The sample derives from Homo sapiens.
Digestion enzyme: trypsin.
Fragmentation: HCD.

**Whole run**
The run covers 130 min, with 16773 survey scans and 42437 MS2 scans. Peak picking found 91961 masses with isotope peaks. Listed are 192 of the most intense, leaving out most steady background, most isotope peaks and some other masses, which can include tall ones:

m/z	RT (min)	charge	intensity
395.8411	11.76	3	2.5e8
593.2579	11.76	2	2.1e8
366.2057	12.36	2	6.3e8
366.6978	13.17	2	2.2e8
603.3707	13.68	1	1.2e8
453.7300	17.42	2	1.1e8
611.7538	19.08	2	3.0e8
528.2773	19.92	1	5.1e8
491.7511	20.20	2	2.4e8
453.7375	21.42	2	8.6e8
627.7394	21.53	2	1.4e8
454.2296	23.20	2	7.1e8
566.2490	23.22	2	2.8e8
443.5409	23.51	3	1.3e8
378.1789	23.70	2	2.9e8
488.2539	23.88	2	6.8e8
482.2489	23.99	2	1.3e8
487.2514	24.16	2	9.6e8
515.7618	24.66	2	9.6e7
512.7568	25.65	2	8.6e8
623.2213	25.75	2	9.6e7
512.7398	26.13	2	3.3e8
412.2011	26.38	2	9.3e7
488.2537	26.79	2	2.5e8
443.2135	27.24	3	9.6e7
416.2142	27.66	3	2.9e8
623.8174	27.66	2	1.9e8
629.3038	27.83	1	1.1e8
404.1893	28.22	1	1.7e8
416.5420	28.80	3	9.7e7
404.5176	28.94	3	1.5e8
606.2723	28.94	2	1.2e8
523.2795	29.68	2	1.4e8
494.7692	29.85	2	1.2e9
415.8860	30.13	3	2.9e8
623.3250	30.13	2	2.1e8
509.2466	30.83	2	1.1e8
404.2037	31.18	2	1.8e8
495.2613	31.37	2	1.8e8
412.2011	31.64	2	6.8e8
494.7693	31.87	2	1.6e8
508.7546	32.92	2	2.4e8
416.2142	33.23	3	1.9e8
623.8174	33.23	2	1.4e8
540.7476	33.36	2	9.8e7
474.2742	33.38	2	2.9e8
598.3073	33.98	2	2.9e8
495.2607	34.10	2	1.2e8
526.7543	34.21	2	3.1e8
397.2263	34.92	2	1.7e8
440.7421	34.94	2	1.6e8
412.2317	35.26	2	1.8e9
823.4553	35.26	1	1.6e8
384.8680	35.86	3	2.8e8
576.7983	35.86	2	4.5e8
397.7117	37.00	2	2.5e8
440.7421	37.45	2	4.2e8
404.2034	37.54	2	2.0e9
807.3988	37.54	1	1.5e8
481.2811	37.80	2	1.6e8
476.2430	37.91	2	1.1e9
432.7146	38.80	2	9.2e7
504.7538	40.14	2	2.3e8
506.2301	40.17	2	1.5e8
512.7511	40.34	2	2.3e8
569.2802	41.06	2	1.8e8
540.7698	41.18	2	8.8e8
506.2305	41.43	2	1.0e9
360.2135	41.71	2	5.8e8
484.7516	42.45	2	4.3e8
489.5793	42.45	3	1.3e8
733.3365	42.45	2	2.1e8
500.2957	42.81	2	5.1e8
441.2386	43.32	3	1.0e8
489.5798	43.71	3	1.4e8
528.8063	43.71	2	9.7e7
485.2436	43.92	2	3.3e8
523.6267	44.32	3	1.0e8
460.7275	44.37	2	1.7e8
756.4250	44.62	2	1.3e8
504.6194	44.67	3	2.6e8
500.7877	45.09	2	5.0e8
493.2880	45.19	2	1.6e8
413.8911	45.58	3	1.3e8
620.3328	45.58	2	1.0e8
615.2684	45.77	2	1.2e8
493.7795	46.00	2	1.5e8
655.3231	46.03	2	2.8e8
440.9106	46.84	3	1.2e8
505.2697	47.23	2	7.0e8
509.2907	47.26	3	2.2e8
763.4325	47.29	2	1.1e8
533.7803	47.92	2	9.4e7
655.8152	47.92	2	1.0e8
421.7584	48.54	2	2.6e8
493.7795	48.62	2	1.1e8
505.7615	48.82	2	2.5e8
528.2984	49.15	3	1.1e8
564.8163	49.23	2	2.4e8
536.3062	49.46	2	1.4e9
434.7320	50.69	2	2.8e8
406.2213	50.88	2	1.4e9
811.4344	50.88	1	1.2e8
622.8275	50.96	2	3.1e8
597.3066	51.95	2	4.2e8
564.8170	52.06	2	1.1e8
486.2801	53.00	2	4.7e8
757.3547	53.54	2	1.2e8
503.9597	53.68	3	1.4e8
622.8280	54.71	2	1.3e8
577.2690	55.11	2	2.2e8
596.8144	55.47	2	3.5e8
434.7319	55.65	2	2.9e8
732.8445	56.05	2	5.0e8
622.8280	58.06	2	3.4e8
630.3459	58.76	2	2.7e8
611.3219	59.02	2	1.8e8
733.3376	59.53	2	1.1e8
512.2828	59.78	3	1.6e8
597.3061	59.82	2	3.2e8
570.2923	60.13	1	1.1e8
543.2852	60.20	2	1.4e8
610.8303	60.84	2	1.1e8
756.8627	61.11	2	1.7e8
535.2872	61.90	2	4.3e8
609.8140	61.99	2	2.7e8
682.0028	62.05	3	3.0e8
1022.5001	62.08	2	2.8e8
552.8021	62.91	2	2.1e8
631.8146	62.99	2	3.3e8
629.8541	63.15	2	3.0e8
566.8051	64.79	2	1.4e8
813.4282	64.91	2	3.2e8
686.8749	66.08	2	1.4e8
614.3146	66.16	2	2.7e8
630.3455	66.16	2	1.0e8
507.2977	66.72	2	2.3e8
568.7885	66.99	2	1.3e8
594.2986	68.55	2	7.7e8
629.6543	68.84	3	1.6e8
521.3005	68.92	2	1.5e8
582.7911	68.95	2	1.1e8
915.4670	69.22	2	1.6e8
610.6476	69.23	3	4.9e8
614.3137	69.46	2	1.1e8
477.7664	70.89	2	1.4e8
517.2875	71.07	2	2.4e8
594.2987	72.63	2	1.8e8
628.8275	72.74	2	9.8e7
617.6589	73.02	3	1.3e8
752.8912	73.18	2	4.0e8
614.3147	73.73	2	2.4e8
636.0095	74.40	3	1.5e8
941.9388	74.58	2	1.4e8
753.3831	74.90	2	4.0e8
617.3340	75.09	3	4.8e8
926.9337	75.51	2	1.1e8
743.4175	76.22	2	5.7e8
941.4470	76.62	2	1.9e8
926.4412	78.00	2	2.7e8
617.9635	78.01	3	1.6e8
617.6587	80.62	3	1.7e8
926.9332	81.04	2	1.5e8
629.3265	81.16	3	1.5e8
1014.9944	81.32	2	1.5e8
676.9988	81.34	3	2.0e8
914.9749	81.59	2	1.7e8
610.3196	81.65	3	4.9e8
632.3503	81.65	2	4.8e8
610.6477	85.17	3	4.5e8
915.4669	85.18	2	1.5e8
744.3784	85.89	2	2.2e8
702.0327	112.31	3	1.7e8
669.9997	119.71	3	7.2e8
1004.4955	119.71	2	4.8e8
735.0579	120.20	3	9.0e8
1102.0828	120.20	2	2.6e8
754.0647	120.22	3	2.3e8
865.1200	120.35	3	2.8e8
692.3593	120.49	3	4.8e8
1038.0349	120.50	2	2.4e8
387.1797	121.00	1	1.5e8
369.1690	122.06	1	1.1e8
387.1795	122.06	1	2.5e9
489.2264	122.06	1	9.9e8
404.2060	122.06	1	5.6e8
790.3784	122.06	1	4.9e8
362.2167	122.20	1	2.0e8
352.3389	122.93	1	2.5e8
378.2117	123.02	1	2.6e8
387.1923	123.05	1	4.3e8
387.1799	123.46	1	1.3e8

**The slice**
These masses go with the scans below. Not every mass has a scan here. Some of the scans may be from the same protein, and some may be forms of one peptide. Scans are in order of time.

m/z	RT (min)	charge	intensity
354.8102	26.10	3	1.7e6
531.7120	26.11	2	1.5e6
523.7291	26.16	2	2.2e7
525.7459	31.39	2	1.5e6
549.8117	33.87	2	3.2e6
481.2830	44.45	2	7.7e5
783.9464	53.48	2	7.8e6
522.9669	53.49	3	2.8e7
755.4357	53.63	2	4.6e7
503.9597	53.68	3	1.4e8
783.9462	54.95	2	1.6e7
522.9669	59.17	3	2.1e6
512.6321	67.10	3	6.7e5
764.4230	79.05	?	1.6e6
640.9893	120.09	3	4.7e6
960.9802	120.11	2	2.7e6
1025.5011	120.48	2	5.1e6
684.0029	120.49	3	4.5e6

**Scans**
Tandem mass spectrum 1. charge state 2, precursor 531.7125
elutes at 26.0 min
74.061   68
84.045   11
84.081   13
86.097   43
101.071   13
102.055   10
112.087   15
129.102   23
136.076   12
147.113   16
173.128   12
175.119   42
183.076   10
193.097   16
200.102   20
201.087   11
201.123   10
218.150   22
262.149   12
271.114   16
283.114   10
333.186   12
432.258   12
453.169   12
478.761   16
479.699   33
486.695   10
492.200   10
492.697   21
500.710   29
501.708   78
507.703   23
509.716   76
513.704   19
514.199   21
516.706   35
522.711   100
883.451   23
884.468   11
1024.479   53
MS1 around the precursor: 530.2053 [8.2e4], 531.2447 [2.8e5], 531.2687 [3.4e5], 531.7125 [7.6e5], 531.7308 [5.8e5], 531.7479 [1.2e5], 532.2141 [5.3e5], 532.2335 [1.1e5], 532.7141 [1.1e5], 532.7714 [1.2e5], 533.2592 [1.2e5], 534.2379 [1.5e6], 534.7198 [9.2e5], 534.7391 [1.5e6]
Matched peaks: 175.119 y1+ +R; 262.149 y2+ +S; 333.186 y3+ +A; 432.258 y4+ +V; 200.102 b2+ +AQ; 183.076 b2-NH3+; 522.711 precursor-H2O++; 84.045 Q-NH3 immonium; 101.071 Q immonium; 112.087 R-NH3 immonium; 136.076 Y immonium
Proposed sequence: AQYDDVASR and a calcium ion in place of two protons (+37.947 Da), position not fixed by the fragments (0.75); else something unlisted (0.25)
Protein: Keratin, type II cuticular Hb5 (KRT85, P78386) (or a close relative), if the peptide is right

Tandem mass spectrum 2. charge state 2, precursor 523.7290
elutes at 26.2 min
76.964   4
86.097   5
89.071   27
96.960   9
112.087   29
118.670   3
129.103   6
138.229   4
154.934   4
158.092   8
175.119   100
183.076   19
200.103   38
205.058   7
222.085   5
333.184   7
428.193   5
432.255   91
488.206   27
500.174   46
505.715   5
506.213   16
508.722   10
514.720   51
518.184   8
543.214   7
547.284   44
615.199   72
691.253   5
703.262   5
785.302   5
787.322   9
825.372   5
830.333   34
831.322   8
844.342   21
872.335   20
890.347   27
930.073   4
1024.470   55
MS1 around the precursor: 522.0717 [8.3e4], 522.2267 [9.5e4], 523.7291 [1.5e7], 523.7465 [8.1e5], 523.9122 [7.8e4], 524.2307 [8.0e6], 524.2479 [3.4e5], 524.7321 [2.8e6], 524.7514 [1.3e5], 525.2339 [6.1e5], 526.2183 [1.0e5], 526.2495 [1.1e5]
Matched peaks: 175.119 y1+ +R; 333.184 y3+ +AS; 432.255 y4+ +V; 547.284 y5+ +D; 488.206 y8++ +QYD[+21.9819]; 200.103 b2+ +AQ; 500.174 b4+ +YD[+21.9819]; 615.199 b5+ +D; 785.302 b7+ +VA; 872.335 b8+ +S; 158.092 y1-NH3+; 830.333 y7-NH3+; 183.076 b2-NH3+; 844.342 a8+; 514.720 precursor-H2O++; 112.087 R-NH3 immonium
Proposed sequence: AQYDDVASR with a sodium ion in place of a proton (+21.982 Da) (unlocalised) (0.90)
Protein: Keratin, type II cuticular Hb5 (KRT85, P78386) (or a close relative)

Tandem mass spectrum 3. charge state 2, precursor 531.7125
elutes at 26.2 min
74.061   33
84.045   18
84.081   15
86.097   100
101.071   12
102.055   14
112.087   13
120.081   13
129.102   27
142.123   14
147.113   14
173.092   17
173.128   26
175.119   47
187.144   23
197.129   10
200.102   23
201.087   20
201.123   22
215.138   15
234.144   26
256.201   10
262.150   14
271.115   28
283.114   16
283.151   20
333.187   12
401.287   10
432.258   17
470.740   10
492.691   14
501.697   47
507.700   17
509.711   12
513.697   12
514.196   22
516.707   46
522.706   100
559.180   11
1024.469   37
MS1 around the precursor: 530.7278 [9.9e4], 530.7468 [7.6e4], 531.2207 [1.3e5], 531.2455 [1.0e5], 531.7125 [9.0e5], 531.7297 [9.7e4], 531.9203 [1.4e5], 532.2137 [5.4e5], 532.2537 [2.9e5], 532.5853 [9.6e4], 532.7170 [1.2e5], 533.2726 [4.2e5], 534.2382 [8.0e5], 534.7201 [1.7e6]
Against scan 2, the neutral mass is about 15.97 Da heavier. The peaks in common include scan 2's b2+, y1+, y3+ and y4+.
Matched peaks: 175.119 y1+ +R; 262.150 y2+ +S; 333.187 y3+ +A; 432.258 y4+ +V; 200.102 b2+ +AQ; 522.706 precursor-H2O++; 84.045 Q-NH3 immonium; 101.071 Q immonium; 112.087 R-NH3 immonium
Proposed sequence: AQYDDVASR, carrying a calcium ion in place of two protons (+37.947 Da) at an undetermined site (0.75); else something unlisted (0.25)
Protein: Keratin, type II cuticular Hb5 (KRT85, P78386) (or a close relative), if the peptide is right

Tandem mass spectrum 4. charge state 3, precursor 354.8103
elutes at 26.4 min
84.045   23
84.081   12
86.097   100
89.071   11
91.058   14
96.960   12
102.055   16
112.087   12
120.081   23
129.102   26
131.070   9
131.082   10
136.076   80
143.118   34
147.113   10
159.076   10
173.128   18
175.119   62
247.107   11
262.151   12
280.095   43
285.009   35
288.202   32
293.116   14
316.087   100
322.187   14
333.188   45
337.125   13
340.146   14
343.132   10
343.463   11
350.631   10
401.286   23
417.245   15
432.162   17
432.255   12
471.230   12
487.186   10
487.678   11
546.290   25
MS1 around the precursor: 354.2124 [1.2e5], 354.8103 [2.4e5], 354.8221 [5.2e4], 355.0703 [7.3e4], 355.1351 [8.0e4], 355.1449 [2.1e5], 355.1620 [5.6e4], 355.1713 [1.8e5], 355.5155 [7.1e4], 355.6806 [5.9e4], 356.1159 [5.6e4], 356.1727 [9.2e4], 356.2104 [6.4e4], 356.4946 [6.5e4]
Against scan 2, this peptide measures about 15.97 Da heavier. Recurring here: scan 2's y1+, y3+ and y4+.
Matched peaks: 175.119 y1+ +R; 262.151 y2+ +S; 333.188 y3+ +A; 432.255 y4+ +V; 293.116 y5++ +D[+37.9469]; 350.631 y6++ +D; 432.162 y7++ +Y; 487.186 y8-H2O++; 487.678 y8-NH3++; 84.045 Q-NH3 immonium; 112.087 R-NH3 immonium; 136.076 Y immonium
Proposed sequence: AQYDDVASR with a calcium ion in place of two protons (+37.947 Da) (unlocalised) (0.90)
Protein: Keratin, type II cuticular Hb5 (KRT85, P78386) (or a close relative)

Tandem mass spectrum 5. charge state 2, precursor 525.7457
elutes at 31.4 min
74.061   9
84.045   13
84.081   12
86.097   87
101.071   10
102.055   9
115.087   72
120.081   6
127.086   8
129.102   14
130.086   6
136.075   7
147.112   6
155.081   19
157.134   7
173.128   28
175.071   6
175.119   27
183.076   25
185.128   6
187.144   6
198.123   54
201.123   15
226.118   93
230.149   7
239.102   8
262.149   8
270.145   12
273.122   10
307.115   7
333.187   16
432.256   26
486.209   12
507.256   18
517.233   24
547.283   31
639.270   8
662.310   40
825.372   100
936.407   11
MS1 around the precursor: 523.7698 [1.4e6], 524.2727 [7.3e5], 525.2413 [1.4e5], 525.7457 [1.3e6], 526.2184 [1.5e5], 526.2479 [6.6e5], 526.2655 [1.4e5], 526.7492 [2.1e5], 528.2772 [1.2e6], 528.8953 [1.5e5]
Compared with scan 2, this peptide measures about 4.03 Da heavier. Recurring here: scan 2's y1+, y3+, y4+ and y5+.
Matched peaks: 175.119 y1+ +R; 262.149 y2+ +S; 333.187 y3+ +A; 432.256 y4+ +V; 547.283 y5+ +D; 662.310 y6+ +D; 825.372 y7+ +Y; 226.118 b2+ +[+26.0157]-AQ; 936.407 y8-NH3+; 198.123 a2+; 517.233 precursor-NH3++; 84.045 Q-NH3 immonium; 101.071 Q immonium; 136.075 Y immonium
Proposed sequence: [+26.0157]-AQYDDVASR (0.85); else something unlisted (0.15)
Protein: Keratin, type II cuticular Hb5 (KRT85, P78386) (or a close relative)

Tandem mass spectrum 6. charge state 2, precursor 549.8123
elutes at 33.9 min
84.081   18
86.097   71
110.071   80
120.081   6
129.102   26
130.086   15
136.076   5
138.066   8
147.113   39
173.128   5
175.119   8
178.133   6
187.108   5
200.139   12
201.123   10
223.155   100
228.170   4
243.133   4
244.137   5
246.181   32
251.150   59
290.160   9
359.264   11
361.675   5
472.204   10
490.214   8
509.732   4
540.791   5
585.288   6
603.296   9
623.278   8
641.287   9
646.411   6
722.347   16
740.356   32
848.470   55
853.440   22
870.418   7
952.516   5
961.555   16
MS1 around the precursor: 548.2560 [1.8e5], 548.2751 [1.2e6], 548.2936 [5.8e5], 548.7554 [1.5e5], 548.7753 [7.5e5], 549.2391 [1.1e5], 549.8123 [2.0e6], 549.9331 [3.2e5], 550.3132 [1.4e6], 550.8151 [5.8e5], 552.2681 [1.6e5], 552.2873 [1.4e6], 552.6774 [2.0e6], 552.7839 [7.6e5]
Matched peaks: 147.113 y1+ +K; 246.181 y2+ +V; 359.264 y3+ +I; 646.411 y6+ +TSV; 848.470 y8+ +SD; 961.555 y9+ +I; 251.150 b2+ +HI; 641.287 b6+; 740.356 b7+ +V; 853.440 b8+ +I; 952.516 b9+ +V; 129.102 y1-H2O+; 130.086 y1-NH3+; 228.170 y2-H2O+; 623.278 b6-H2O+; 722.347 b7-H2O+; 361.675 b7-H2O++; 223.155 a2+; 173.128 int(IS-CO); 187.108 int(SV); 201.123 int(IS); 84.081 K-NH3 immonium; 86.097 L/I immonium; 110.071 H immonium
Proposed sequence: HISDTSVIVK (0.99)
Protein: Keratin, type II cuticular Hb5 (KRT85, P78386) (or a close relative)

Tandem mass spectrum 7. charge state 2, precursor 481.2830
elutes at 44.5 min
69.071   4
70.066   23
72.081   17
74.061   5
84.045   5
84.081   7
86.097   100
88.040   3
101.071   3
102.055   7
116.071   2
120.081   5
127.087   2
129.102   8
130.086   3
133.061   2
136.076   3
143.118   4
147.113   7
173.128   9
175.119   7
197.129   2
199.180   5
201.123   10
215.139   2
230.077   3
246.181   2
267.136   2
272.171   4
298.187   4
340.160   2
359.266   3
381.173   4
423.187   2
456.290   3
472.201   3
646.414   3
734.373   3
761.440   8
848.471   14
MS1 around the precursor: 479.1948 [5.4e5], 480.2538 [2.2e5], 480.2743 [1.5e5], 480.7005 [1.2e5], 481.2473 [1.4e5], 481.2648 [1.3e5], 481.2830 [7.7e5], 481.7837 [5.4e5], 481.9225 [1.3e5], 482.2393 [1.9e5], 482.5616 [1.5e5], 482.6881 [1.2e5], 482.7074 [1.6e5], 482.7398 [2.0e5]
Compared with scan 6, the neutral mass is about 137.06 Da lighter. Recurring here: scan 6's y1+, y2+, y3+, y6+ and y8+.
Matched peaks: 147.113 y1+ +K; 246.181 y2+ +V; 359.266 y3+ +I; 646.414 y6+ +TSV; 761.440 y7+ +D; 848.471 y8+ +S; 201.123 b2+ +IS; 129.102 y1-H2O+; 130.086 y1-NH3+; 173.128 a2+; 72.081 V immonium; 74.061 T immonium; 84.081 K-NH3 immonium; 86.097 L/I immonium; 88.040 D immonium
Proposed sequence: ISDTSVIVK (0.99)
Protein: Keratin, type II cuticular Hb5 (KRT85, P78386) (or a close relative)

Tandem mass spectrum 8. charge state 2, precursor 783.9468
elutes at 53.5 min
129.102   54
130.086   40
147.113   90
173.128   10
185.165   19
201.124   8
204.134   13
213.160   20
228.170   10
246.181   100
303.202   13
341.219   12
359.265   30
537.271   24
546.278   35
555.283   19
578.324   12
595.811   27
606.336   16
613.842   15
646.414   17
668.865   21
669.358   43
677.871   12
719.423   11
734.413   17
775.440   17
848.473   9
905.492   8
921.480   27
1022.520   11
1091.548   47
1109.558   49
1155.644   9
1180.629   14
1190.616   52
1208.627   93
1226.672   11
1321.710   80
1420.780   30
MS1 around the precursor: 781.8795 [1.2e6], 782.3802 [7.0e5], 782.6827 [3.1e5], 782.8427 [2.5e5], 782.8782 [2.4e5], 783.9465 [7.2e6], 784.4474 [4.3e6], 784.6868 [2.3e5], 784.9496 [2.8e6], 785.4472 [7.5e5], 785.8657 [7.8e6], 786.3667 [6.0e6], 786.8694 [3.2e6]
Against scan 6, the neutral mass is about 468.27 Da heavier. Recurring here: scan 6's y1+, y2+, y3+, y6+ and y8+. Shifted by that mass: that scan's b2+ to 719.423 (b6+ here), b6+ to 1109.558 (b10+ here), b7+ to 1208.627 (b11+ here), b8+ to 1321.710 (b12+ here), b9+ to 1420.780 (b13+ here).
Matched peaks: 147.113 y1+ +K; 246.181 y2+ +V; 359.265 y3+ +I; 646.414 y6+ +TSV; 848.473 y8+ +SD; 1155.644 y10+ +H[+57.0215]I; 578.324 y10++; 1226.672 y11+ +A; 613.842 y11++; 677.871 y12++ +Q; 734.413 y13++ +L; 213.160 b2+ +VL; 341.219 b3+ +Q; 606.336 b5+ +AH[+57.0215]; 719.423 b6+ +I; 921.480 b8+ +SD; 1022.520 b9+ +T; 1109.558 b10+ +S; 555.283 b10++; 1208.627 b11+ +V; 1321.710 b12+ +I; 1420.780 b13+ +V; 129.102 y1-H2O+; 130.086 y1-NH3+; 228.170 y2-H2O+; 668.865 y12-H2O++; 669.358 y12-NH3++; 1091.548 b10-H2O+; 546.278 b10-H2O++; 1190.616 b11-H2O+; 595.811 b11-H2O++; 185.165 a2+; 1180.629 a11+; 775.440 precursor-NH3++; 173.128 int(IS-CO); 201.124 int(IS)
Proposed sequence: VLQAH[+57.0215]ISDTSVIVK (0.90)
Protein: Keratin, type II cuticular Hb5 (KRT85, P78386) (or a close relative)

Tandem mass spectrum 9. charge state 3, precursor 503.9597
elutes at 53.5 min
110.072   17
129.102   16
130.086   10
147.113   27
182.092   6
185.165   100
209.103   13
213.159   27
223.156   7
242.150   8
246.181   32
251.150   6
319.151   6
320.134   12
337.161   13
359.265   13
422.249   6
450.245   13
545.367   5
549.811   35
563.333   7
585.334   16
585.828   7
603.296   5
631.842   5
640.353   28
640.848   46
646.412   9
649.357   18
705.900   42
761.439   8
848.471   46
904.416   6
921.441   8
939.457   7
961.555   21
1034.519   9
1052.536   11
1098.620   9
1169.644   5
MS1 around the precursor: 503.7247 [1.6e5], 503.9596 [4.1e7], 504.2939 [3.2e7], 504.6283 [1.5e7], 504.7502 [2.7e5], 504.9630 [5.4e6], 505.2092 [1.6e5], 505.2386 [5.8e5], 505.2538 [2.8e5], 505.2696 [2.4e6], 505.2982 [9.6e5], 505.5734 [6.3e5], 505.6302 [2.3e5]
Compared with scan 8, the neutral mass is about 57.02 Da lighter. The peaks in common include scan 8's b2+, y1+, y2+, y3+, y6+ and y8+. Moved by the same mass, divided by the ion's charge: that scan's b10+ to 1052.536, y10+ to 1098.620, y10++ to 549.811, y11+ to 1169.644, y11++ to 585.334.
Matched peaks: 147.113 y1+ +K; 246.181 y2+ +V; 359.265 y3+ +I; 545.367 y5+ +SV; 646.412 y6+ +T; 761.439 y7+ +D; 848.471 y8+ +S; 961.555 y9+ +I; 1098.620 y10+ +H; 549.811 y10++; 1169.644 y11+ +A; 585.334 y11++; 649.357 y12++ +Q; 705.900 y13++ +L; 213.159 b2+ +VL; 1052.536 b10+; 129.102 y1-H2O+; 130.086 y1-NH3+; 640.353 y12-H2O++; 640.848 y12-NH3++; 1034.519 b10-H2O+; 185.165 a2+; 209.103 int(AH); 223.156 int(HI-CO); 242.150 int(LQ); 251.150 int(HI); 337.161 int(QAH); 450.245 int(LQAH); 110.072 H immonium
Proposed sequence: VLQAHISDTSVIVK (0.99)
Protein: Keratin, type II cuticular Hb5 (KRT85, P78386) (or a close relative)

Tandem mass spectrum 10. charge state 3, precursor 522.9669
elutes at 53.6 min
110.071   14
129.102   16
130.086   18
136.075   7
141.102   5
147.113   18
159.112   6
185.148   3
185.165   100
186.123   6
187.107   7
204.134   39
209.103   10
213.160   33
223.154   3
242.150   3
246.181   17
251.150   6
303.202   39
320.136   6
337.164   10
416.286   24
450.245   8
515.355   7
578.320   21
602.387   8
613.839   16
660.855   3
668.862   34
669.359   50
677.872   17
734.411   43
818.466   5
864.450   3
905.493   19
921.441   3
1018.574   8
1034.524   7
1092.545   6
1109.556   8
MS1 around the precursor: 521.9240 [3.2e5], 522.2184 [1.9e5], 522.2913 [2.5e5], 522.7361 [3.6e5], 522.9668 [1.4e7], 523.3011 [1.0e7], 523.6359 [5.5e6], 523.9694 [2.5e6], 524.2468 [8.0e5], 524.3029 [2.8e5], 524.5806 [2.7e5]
Matched peaks: none
Proposed sequence: no confident match

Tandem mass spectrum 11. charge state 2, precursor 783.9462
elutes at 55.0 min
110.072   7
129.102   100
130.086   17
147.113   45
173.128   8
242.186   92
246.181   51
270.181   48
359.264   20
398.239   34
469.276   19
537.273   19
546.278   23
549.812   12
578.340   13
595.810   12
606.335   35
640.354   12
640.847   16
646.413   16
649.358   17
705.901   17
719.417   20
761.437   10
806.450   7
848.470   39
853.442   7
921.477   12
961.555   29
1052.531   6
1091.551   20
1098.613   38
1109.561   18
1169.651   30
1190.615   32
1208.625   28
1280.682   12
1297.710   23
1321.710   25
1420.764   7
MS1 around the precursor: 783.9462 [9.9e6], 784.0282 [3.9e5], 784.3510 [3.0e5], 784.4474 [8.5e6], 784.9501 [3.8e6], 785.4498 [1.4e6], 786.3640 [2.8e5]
Same precursor as scan 8, but 2 min later. A modification may sit on another residue here, which would move the fragments between the two sites. The peaks in common include that scan's b10+, b11+, b12+, y1+, y2+, y3+, y6+ and y8+.
Matched peaks: 147.113 y1+ +K; 246.181 y2+ +V; 359.264 y3+ +I; 646.413 y6+ +TSV; 761.437 y7+ +D; 848.470 y8+ +S; 961.555 y9+ +I; 1098.613 y10+ +H; 549.812 y10++; 1169.651 y11+ +A; 1297.710 y12+ +Q; 649.358 y12++; 705.901 y13++ +L; 270.181 b2+ +[+57.0215]-VL; 398.239 b3+ +Q; 469.276 b4+ +A; 606.335 b5+ +H; 719.417 b6+ +I; 806.450 b7+ +S; 921.477 b8+ +D; 1109.561 b10+ +TS; 1208.625 b11+ +V; 1321.710 b12+ +I; 130.086 y1-NH3+; 1280.682 y12-NH3+; 640.354 y12-H2O++; 640.847 y12-NH3++; 1091.551 b10-H2O+; 546.278 b10-H2O++; 1190.615 b11-H2O+; 595.810 b11-H2O++; 129.102 a1+; 242.186 a2+; 578.340 a5+; 110.072 H immonium
Proposed sequence: [+57.0215]-VLQAHISDTSVIVK (0.70); else something unlisted (0.30)
Protein: Keratin, type II cuticular Hb5 (KRT85, P78386) (or a close relative), if the peptide is right

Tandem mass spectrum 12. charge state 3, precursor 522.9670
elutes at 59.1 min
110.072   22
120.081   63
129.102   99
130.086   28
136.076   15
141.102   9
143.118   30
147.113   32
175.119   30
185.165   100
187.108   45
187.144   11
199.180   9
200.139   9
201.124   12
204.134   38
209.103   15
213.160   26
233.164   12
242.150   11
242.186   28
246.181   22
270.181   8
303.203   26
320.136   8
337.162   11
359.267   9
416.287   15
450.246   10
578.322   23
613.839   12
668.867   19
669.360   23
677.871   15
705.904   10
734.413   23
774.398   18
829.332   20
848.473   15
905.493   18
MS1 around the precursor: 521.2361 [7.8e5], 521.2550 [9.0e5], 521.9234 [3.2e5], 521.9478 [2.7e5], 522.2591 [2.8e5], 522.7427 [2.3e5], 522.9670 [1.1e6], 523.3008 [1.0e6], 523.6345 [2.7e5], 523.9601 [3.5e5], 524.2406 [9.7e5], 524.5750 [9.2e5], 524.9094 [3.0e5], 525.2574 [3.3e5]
Same neutral mass as scan 8, in a different charge state, but 6 min later. Shared peaks include that scan's y1+, y2+, y3+, y8+, y10++, y11++, y12++ and y13++.
Matched peaks: 147.113 y1+ +K; 246.181 y2+ +V; 359.267 y3+ +I; 848.473 y8+; 578.322 y10++ +H[+57.0215]I; 613.839 y11++ +A; 677.871 y12++ +Q; 734.413 y13++ +L; 213.160 b2+ +VL; 129.102 y1-H2O+; 130.086 y1-NH3+; 668.867 y12-H2O++; 669.360 y12-NH3++; 185.165 a2+; 110.072 H immonium
Proposed sequence: VLQAH[+57.0215]ISDTSVIVK (0.55); else VLQAHISD[+57.0215]TSVIVK (0.15); else something unlisted (0.30)
Same sequence; the site is what is uncertain.
Protein: Keratin, type II cuticular Hb5 (KRT85, P78386) (or a close relative), if the peptide is right

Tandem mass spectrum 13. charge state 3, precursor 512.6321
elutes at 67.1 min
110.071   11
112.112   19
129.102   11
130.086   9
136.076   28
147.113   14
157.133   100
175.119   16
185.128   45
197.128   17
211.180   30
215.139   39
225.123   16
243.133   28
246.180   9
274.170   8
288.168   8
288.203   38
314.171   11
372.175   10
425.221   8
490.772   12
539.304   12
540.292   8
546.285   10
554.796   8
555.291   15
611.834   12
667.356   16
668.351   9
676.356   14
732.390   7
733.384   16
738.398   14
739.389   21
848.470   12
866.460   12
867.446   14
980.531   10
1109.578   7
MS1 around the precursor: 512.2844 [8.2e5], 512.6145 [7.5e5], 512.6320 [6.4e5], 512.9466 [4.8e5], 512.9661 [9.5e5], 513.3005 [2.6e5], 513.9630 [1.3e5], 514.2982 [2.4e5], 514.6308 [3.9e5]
Matched peaks: 147.113 y1+ +K; 246.180 y2+ +V; 848.470 y8+; 288.168 b5++; 129.102 y1-H2O+; 130.086 y1-NH3+; 211.180 a2+; 110.071 H immonium
Proposed sequence: [+26.0157]-VLQAHISDTSVIVK (0.35); else something unlisted (0.65)
Protein: Keratin, type II cuticular Hb5 (KRT85, P78386) (or a close relative), if the peptide is right

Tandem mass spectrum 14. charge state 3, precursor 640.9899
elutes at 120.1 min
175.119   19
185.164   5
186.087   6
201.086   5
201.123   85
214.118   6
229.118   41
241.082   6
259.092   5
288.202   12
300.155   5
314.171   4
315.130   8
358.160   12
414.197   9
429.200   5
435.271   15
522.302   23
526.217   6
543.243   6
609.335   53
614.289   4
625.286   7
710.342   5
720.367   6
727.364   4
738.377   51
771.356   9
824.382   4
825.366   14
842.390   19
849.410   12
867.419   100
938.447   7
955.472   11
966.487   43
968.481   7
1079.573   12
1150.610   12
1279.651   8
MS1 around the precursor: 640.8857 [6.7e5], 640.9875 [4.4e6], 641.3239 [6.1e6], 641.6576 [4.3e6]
Matched peaks: 175.119 y1+ +R; 288.202 y2+ +L; 435.271 y3+ +F; 522.302 y4+ +S; 609.335 y5+ +S; 738.377 y6+ +E; 867.419 y7+ +E; 966.487 y8+ +V; 1079.573 y9+ +L; 1150.610 y10+ +A; 1279.651 y11+ +E; 229.118 b2+ +DL; 358.160 b3+ +E; 429.200 b4+ +A; 543.243 b5+ +N; 771.356 b7+ +VE; 842.390 b8+ +A; 955.472 b9+ +L; 720.367 y6-H2O+; 849.410 y7-H2O+; 526.217 b5-NH3+; 625.286 b6-NH3+; 824.382 b8-H2O+; 825.366 b8-NH3+; 938.447 b9-NH3+; 201.123 a2+; 186.087 int(AN); 201.086 int(EA); 214.118 int(NV); 241.082 int(EE-H2O); 259.092 int(EE); 300.155 int(VEA); 314.171 int(LEA); 315.130 int(EAN); 414.197 int(EANV)
Proposed sequence: DLEANVEALVEESSFLR (0.99)
Protein: Keratin, type II cuticular Hb5 (KRT85, P78386) (or a close relative)

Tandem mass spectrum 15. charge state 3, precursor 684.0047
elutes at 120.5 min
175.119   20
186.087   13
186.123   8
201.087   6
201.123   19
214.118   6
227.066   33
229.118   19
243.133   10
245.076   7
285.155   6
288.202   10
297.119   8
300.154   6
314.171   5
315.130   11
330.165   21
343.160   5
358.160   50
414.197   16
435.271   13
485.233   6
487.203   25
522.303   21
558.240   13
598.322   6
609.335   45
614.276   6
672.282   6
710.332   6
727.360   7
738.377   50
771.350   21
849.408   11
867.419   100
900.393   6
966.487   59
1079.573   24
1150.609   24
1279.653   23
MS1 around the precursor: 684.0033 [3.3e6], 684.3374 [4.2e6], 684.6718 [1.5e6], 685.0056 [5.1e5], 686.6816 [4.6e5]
Against scan 14, the neutral mass is about 129.04 Da heavier. Recurring here: scan 14's y4+, y5+, y6+, y7+, y8+, y9+, y10+ and y11+. Shifted by that mass: scan 14's b2+ to 358.160 (b3+ here), b3+ to 487.203 (b4+ here), b4+ to 558.240 (b5+ here), b5+ to 672.282 (b6+ here), b7+ to 900.393 (b8+ here).
Matched peaks: 175.119 y1+ +R; 288.202 y2+ +L; 435.271 y3+ +F; 522.303 y4+ +S; 609.335 y5+ +S; 738.377 y6+ +E; 867.419 y7+ +E; 966.487 y8+ +V; 1079.573 y9+ +L; 1150.609 y10+ +A; 1279.653 y11+ +E; 245.076 b2+ +[+42.0106]-SD; 358.160 b3+ +L; 487.203 b4+ +E; 558.240 b5+ +A; 672.282 b6+ +N; 771.350 b7+ +V; 900.393 b8+ +E; 849.408 y7-H2O+; 227.066 b2-H2O+; 330.165 a3+; 186.087 int(AN); 186.123 int(NV-CO); 201.087 int(EA); 201.123 int(DL-CO); 214.118 int(NV); 229.118 int(DL); 243.133 int(LE); 285.155 int(ANV); 297.119 int(EAN-H2O); 300.154 int(VEA); 314.171 int(LEA); 315.130 int(EAN); 343.160 int(NVE); 414.197 int(EANV)
Proposed sequence: [+42.0106]-SDLEANVEALVEESSFLR (0.90)
Protein: Keratin, type II cuticular Hb5 (KRT85, P78386) (or a close relative)

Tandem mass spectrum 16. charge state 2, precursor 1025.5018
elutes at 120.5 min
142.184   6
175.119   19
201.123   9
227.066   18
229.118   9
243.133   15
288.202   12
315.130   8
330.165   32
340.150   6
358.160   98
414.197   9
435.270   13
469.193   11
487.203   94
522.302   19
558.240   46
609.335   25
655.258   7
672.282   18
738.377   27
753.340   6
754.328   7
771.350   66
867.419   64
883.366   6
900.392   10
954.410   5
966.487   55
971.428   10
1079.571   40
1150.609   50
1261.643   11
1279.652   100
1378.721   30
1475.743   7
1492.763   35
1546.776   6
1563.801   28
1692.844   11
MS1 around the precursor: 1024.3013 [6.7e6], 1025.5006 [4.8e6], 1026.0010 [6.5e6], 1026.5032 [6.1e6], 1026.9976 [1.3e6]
Same neutral mass as scan 15, in a different charge state and at about the same time. Shared peaks include scan 15's y4+, y5+, y6+, y7+, y8+, y9+, y10+ and y11+.
Matched peaks: 175.119 y1+ +R; 288.202 y2+ +L; 435.270 y3+ +F; 522.302 y4+ +S; 609.335 y5+ +S; 738.377 y6+ +E; 867.419 y7+ +E; 966.487 y8+ +V; 1079.571 y9+ +L; 1150.609 y10+ +A; 1279.652 y11+ +E; 1378.721 y12+ +V; 1492.763 y13+ +N; 1563.801 y14+ +A; 1692.844 y15+ +E; 358.160 b3+ +[+42.0106]-SDL; 487.203 b4+ +E; 558.240 b5+ +A; 672.282 b6+ +N; 771.350 b7+ +V; 900.392 b8+ +E; 971.428 b9+ +A; 1261.643 y11-H2O+; 1475.743 y13-NH3+; 1546.776 y14-NH3+; 227.066 b2-H2O+; 340.150 b3-H2O+; 469.193 b4-H2O+; 655.258 b6-NH3+; 753.340 b7-H2O+; 754.328 b7-NH3+; 883.366 b8-NH3+; 954.410 b9-NH3+; 330.165 a3+; 201.123 int(DL-CO); 229.118 int(DL); 243.133 int(LE); 315.130 int(EAN); 414.197 int(EANV)
Proposed sequence: [+42.0106]-SDLEANVEALVEESSFLR (0.85); else something unlisted (0.15)
Protein: Keratin, type II cuticular Hb5 (KRT85, P78386) (or a close relative)

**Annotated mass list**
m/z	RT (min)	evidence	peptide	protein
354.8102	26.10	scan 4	AQYDDVASR, carrying a calcium ion in place of two protons (+37.947 Da) at an undetermined site	KRT85 (or a close relative)
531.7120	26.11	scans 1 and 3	AQYDDVASR plus a calcium ion in place of two protons (+37.947 Da), site not determined (uncertain)	KRT85 (or a close relative), if the peptide is right
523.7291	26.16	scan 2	AQYDDVASR with a sodium ion in place of a proton (+21.982 Da) (unlocalised)	KRT85 (or a close relative)
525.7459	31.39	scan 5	[+26.0157]-AQYDDVASR	KRT85 (or a close relative)
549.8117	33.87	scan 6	HISDTSVIVK	KRT85 (or a close relative)
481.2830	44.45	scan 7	ISDTSVIVK	KRT85 (or a close relative)
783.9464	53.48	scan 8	VLQAH[+57.0215]ISDTSVIVK	KRT85 (or a close relative)
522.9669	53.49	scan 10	unknown	-
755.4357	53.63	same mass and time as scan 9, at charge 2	VLQAHISDTSVIVK	KRT85 (or a close relative)
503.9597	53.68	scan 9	VLQAHISDTSVIVK	KRT85 (or a close relative)
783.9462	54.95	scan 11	[+57.0215]-VLQAHISDTSVIVK (uncertain)	KRT85 (or a close relative), if the peptide is right
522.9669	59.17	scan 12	VLQAH[+57.0215]ISDTSVIVK (uncertain)	KRT85 (or a close relative), if the peptide is right
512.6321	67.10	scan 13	[+26.0157]-VLQAHISDTSVIVK (only a guess)	KRT85 (or a close relative), if the peptide is right
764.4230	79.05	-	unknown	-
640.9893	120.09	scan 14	DLEANVEALVEESSFLR	KRT85 (or a close relative)
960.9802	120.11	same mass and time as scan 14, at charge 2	DLEANVEALVEESSFLR	KRT85 (or a close relative)
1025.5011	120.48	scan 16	[+42.0106]-SDLEANVEALVEESSFLR	KRT85 (or a close relative)
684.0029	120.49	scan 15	[+42.0106]-SDLEANVEALVEESSFLR	KRT85 (or a close relative)

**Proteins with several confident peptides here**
- Scans 2, 4, 5, 6, 7, 8, 9, 14, 15 and 16: 6 peptides of Keratin, type II cuticular Hb5 (KRT85, P78386). These scans cover residues 240-257, 266-279 and 297-305 of its 507 residues. Scans 1, 3, 11, 12 and 13 may belong here too.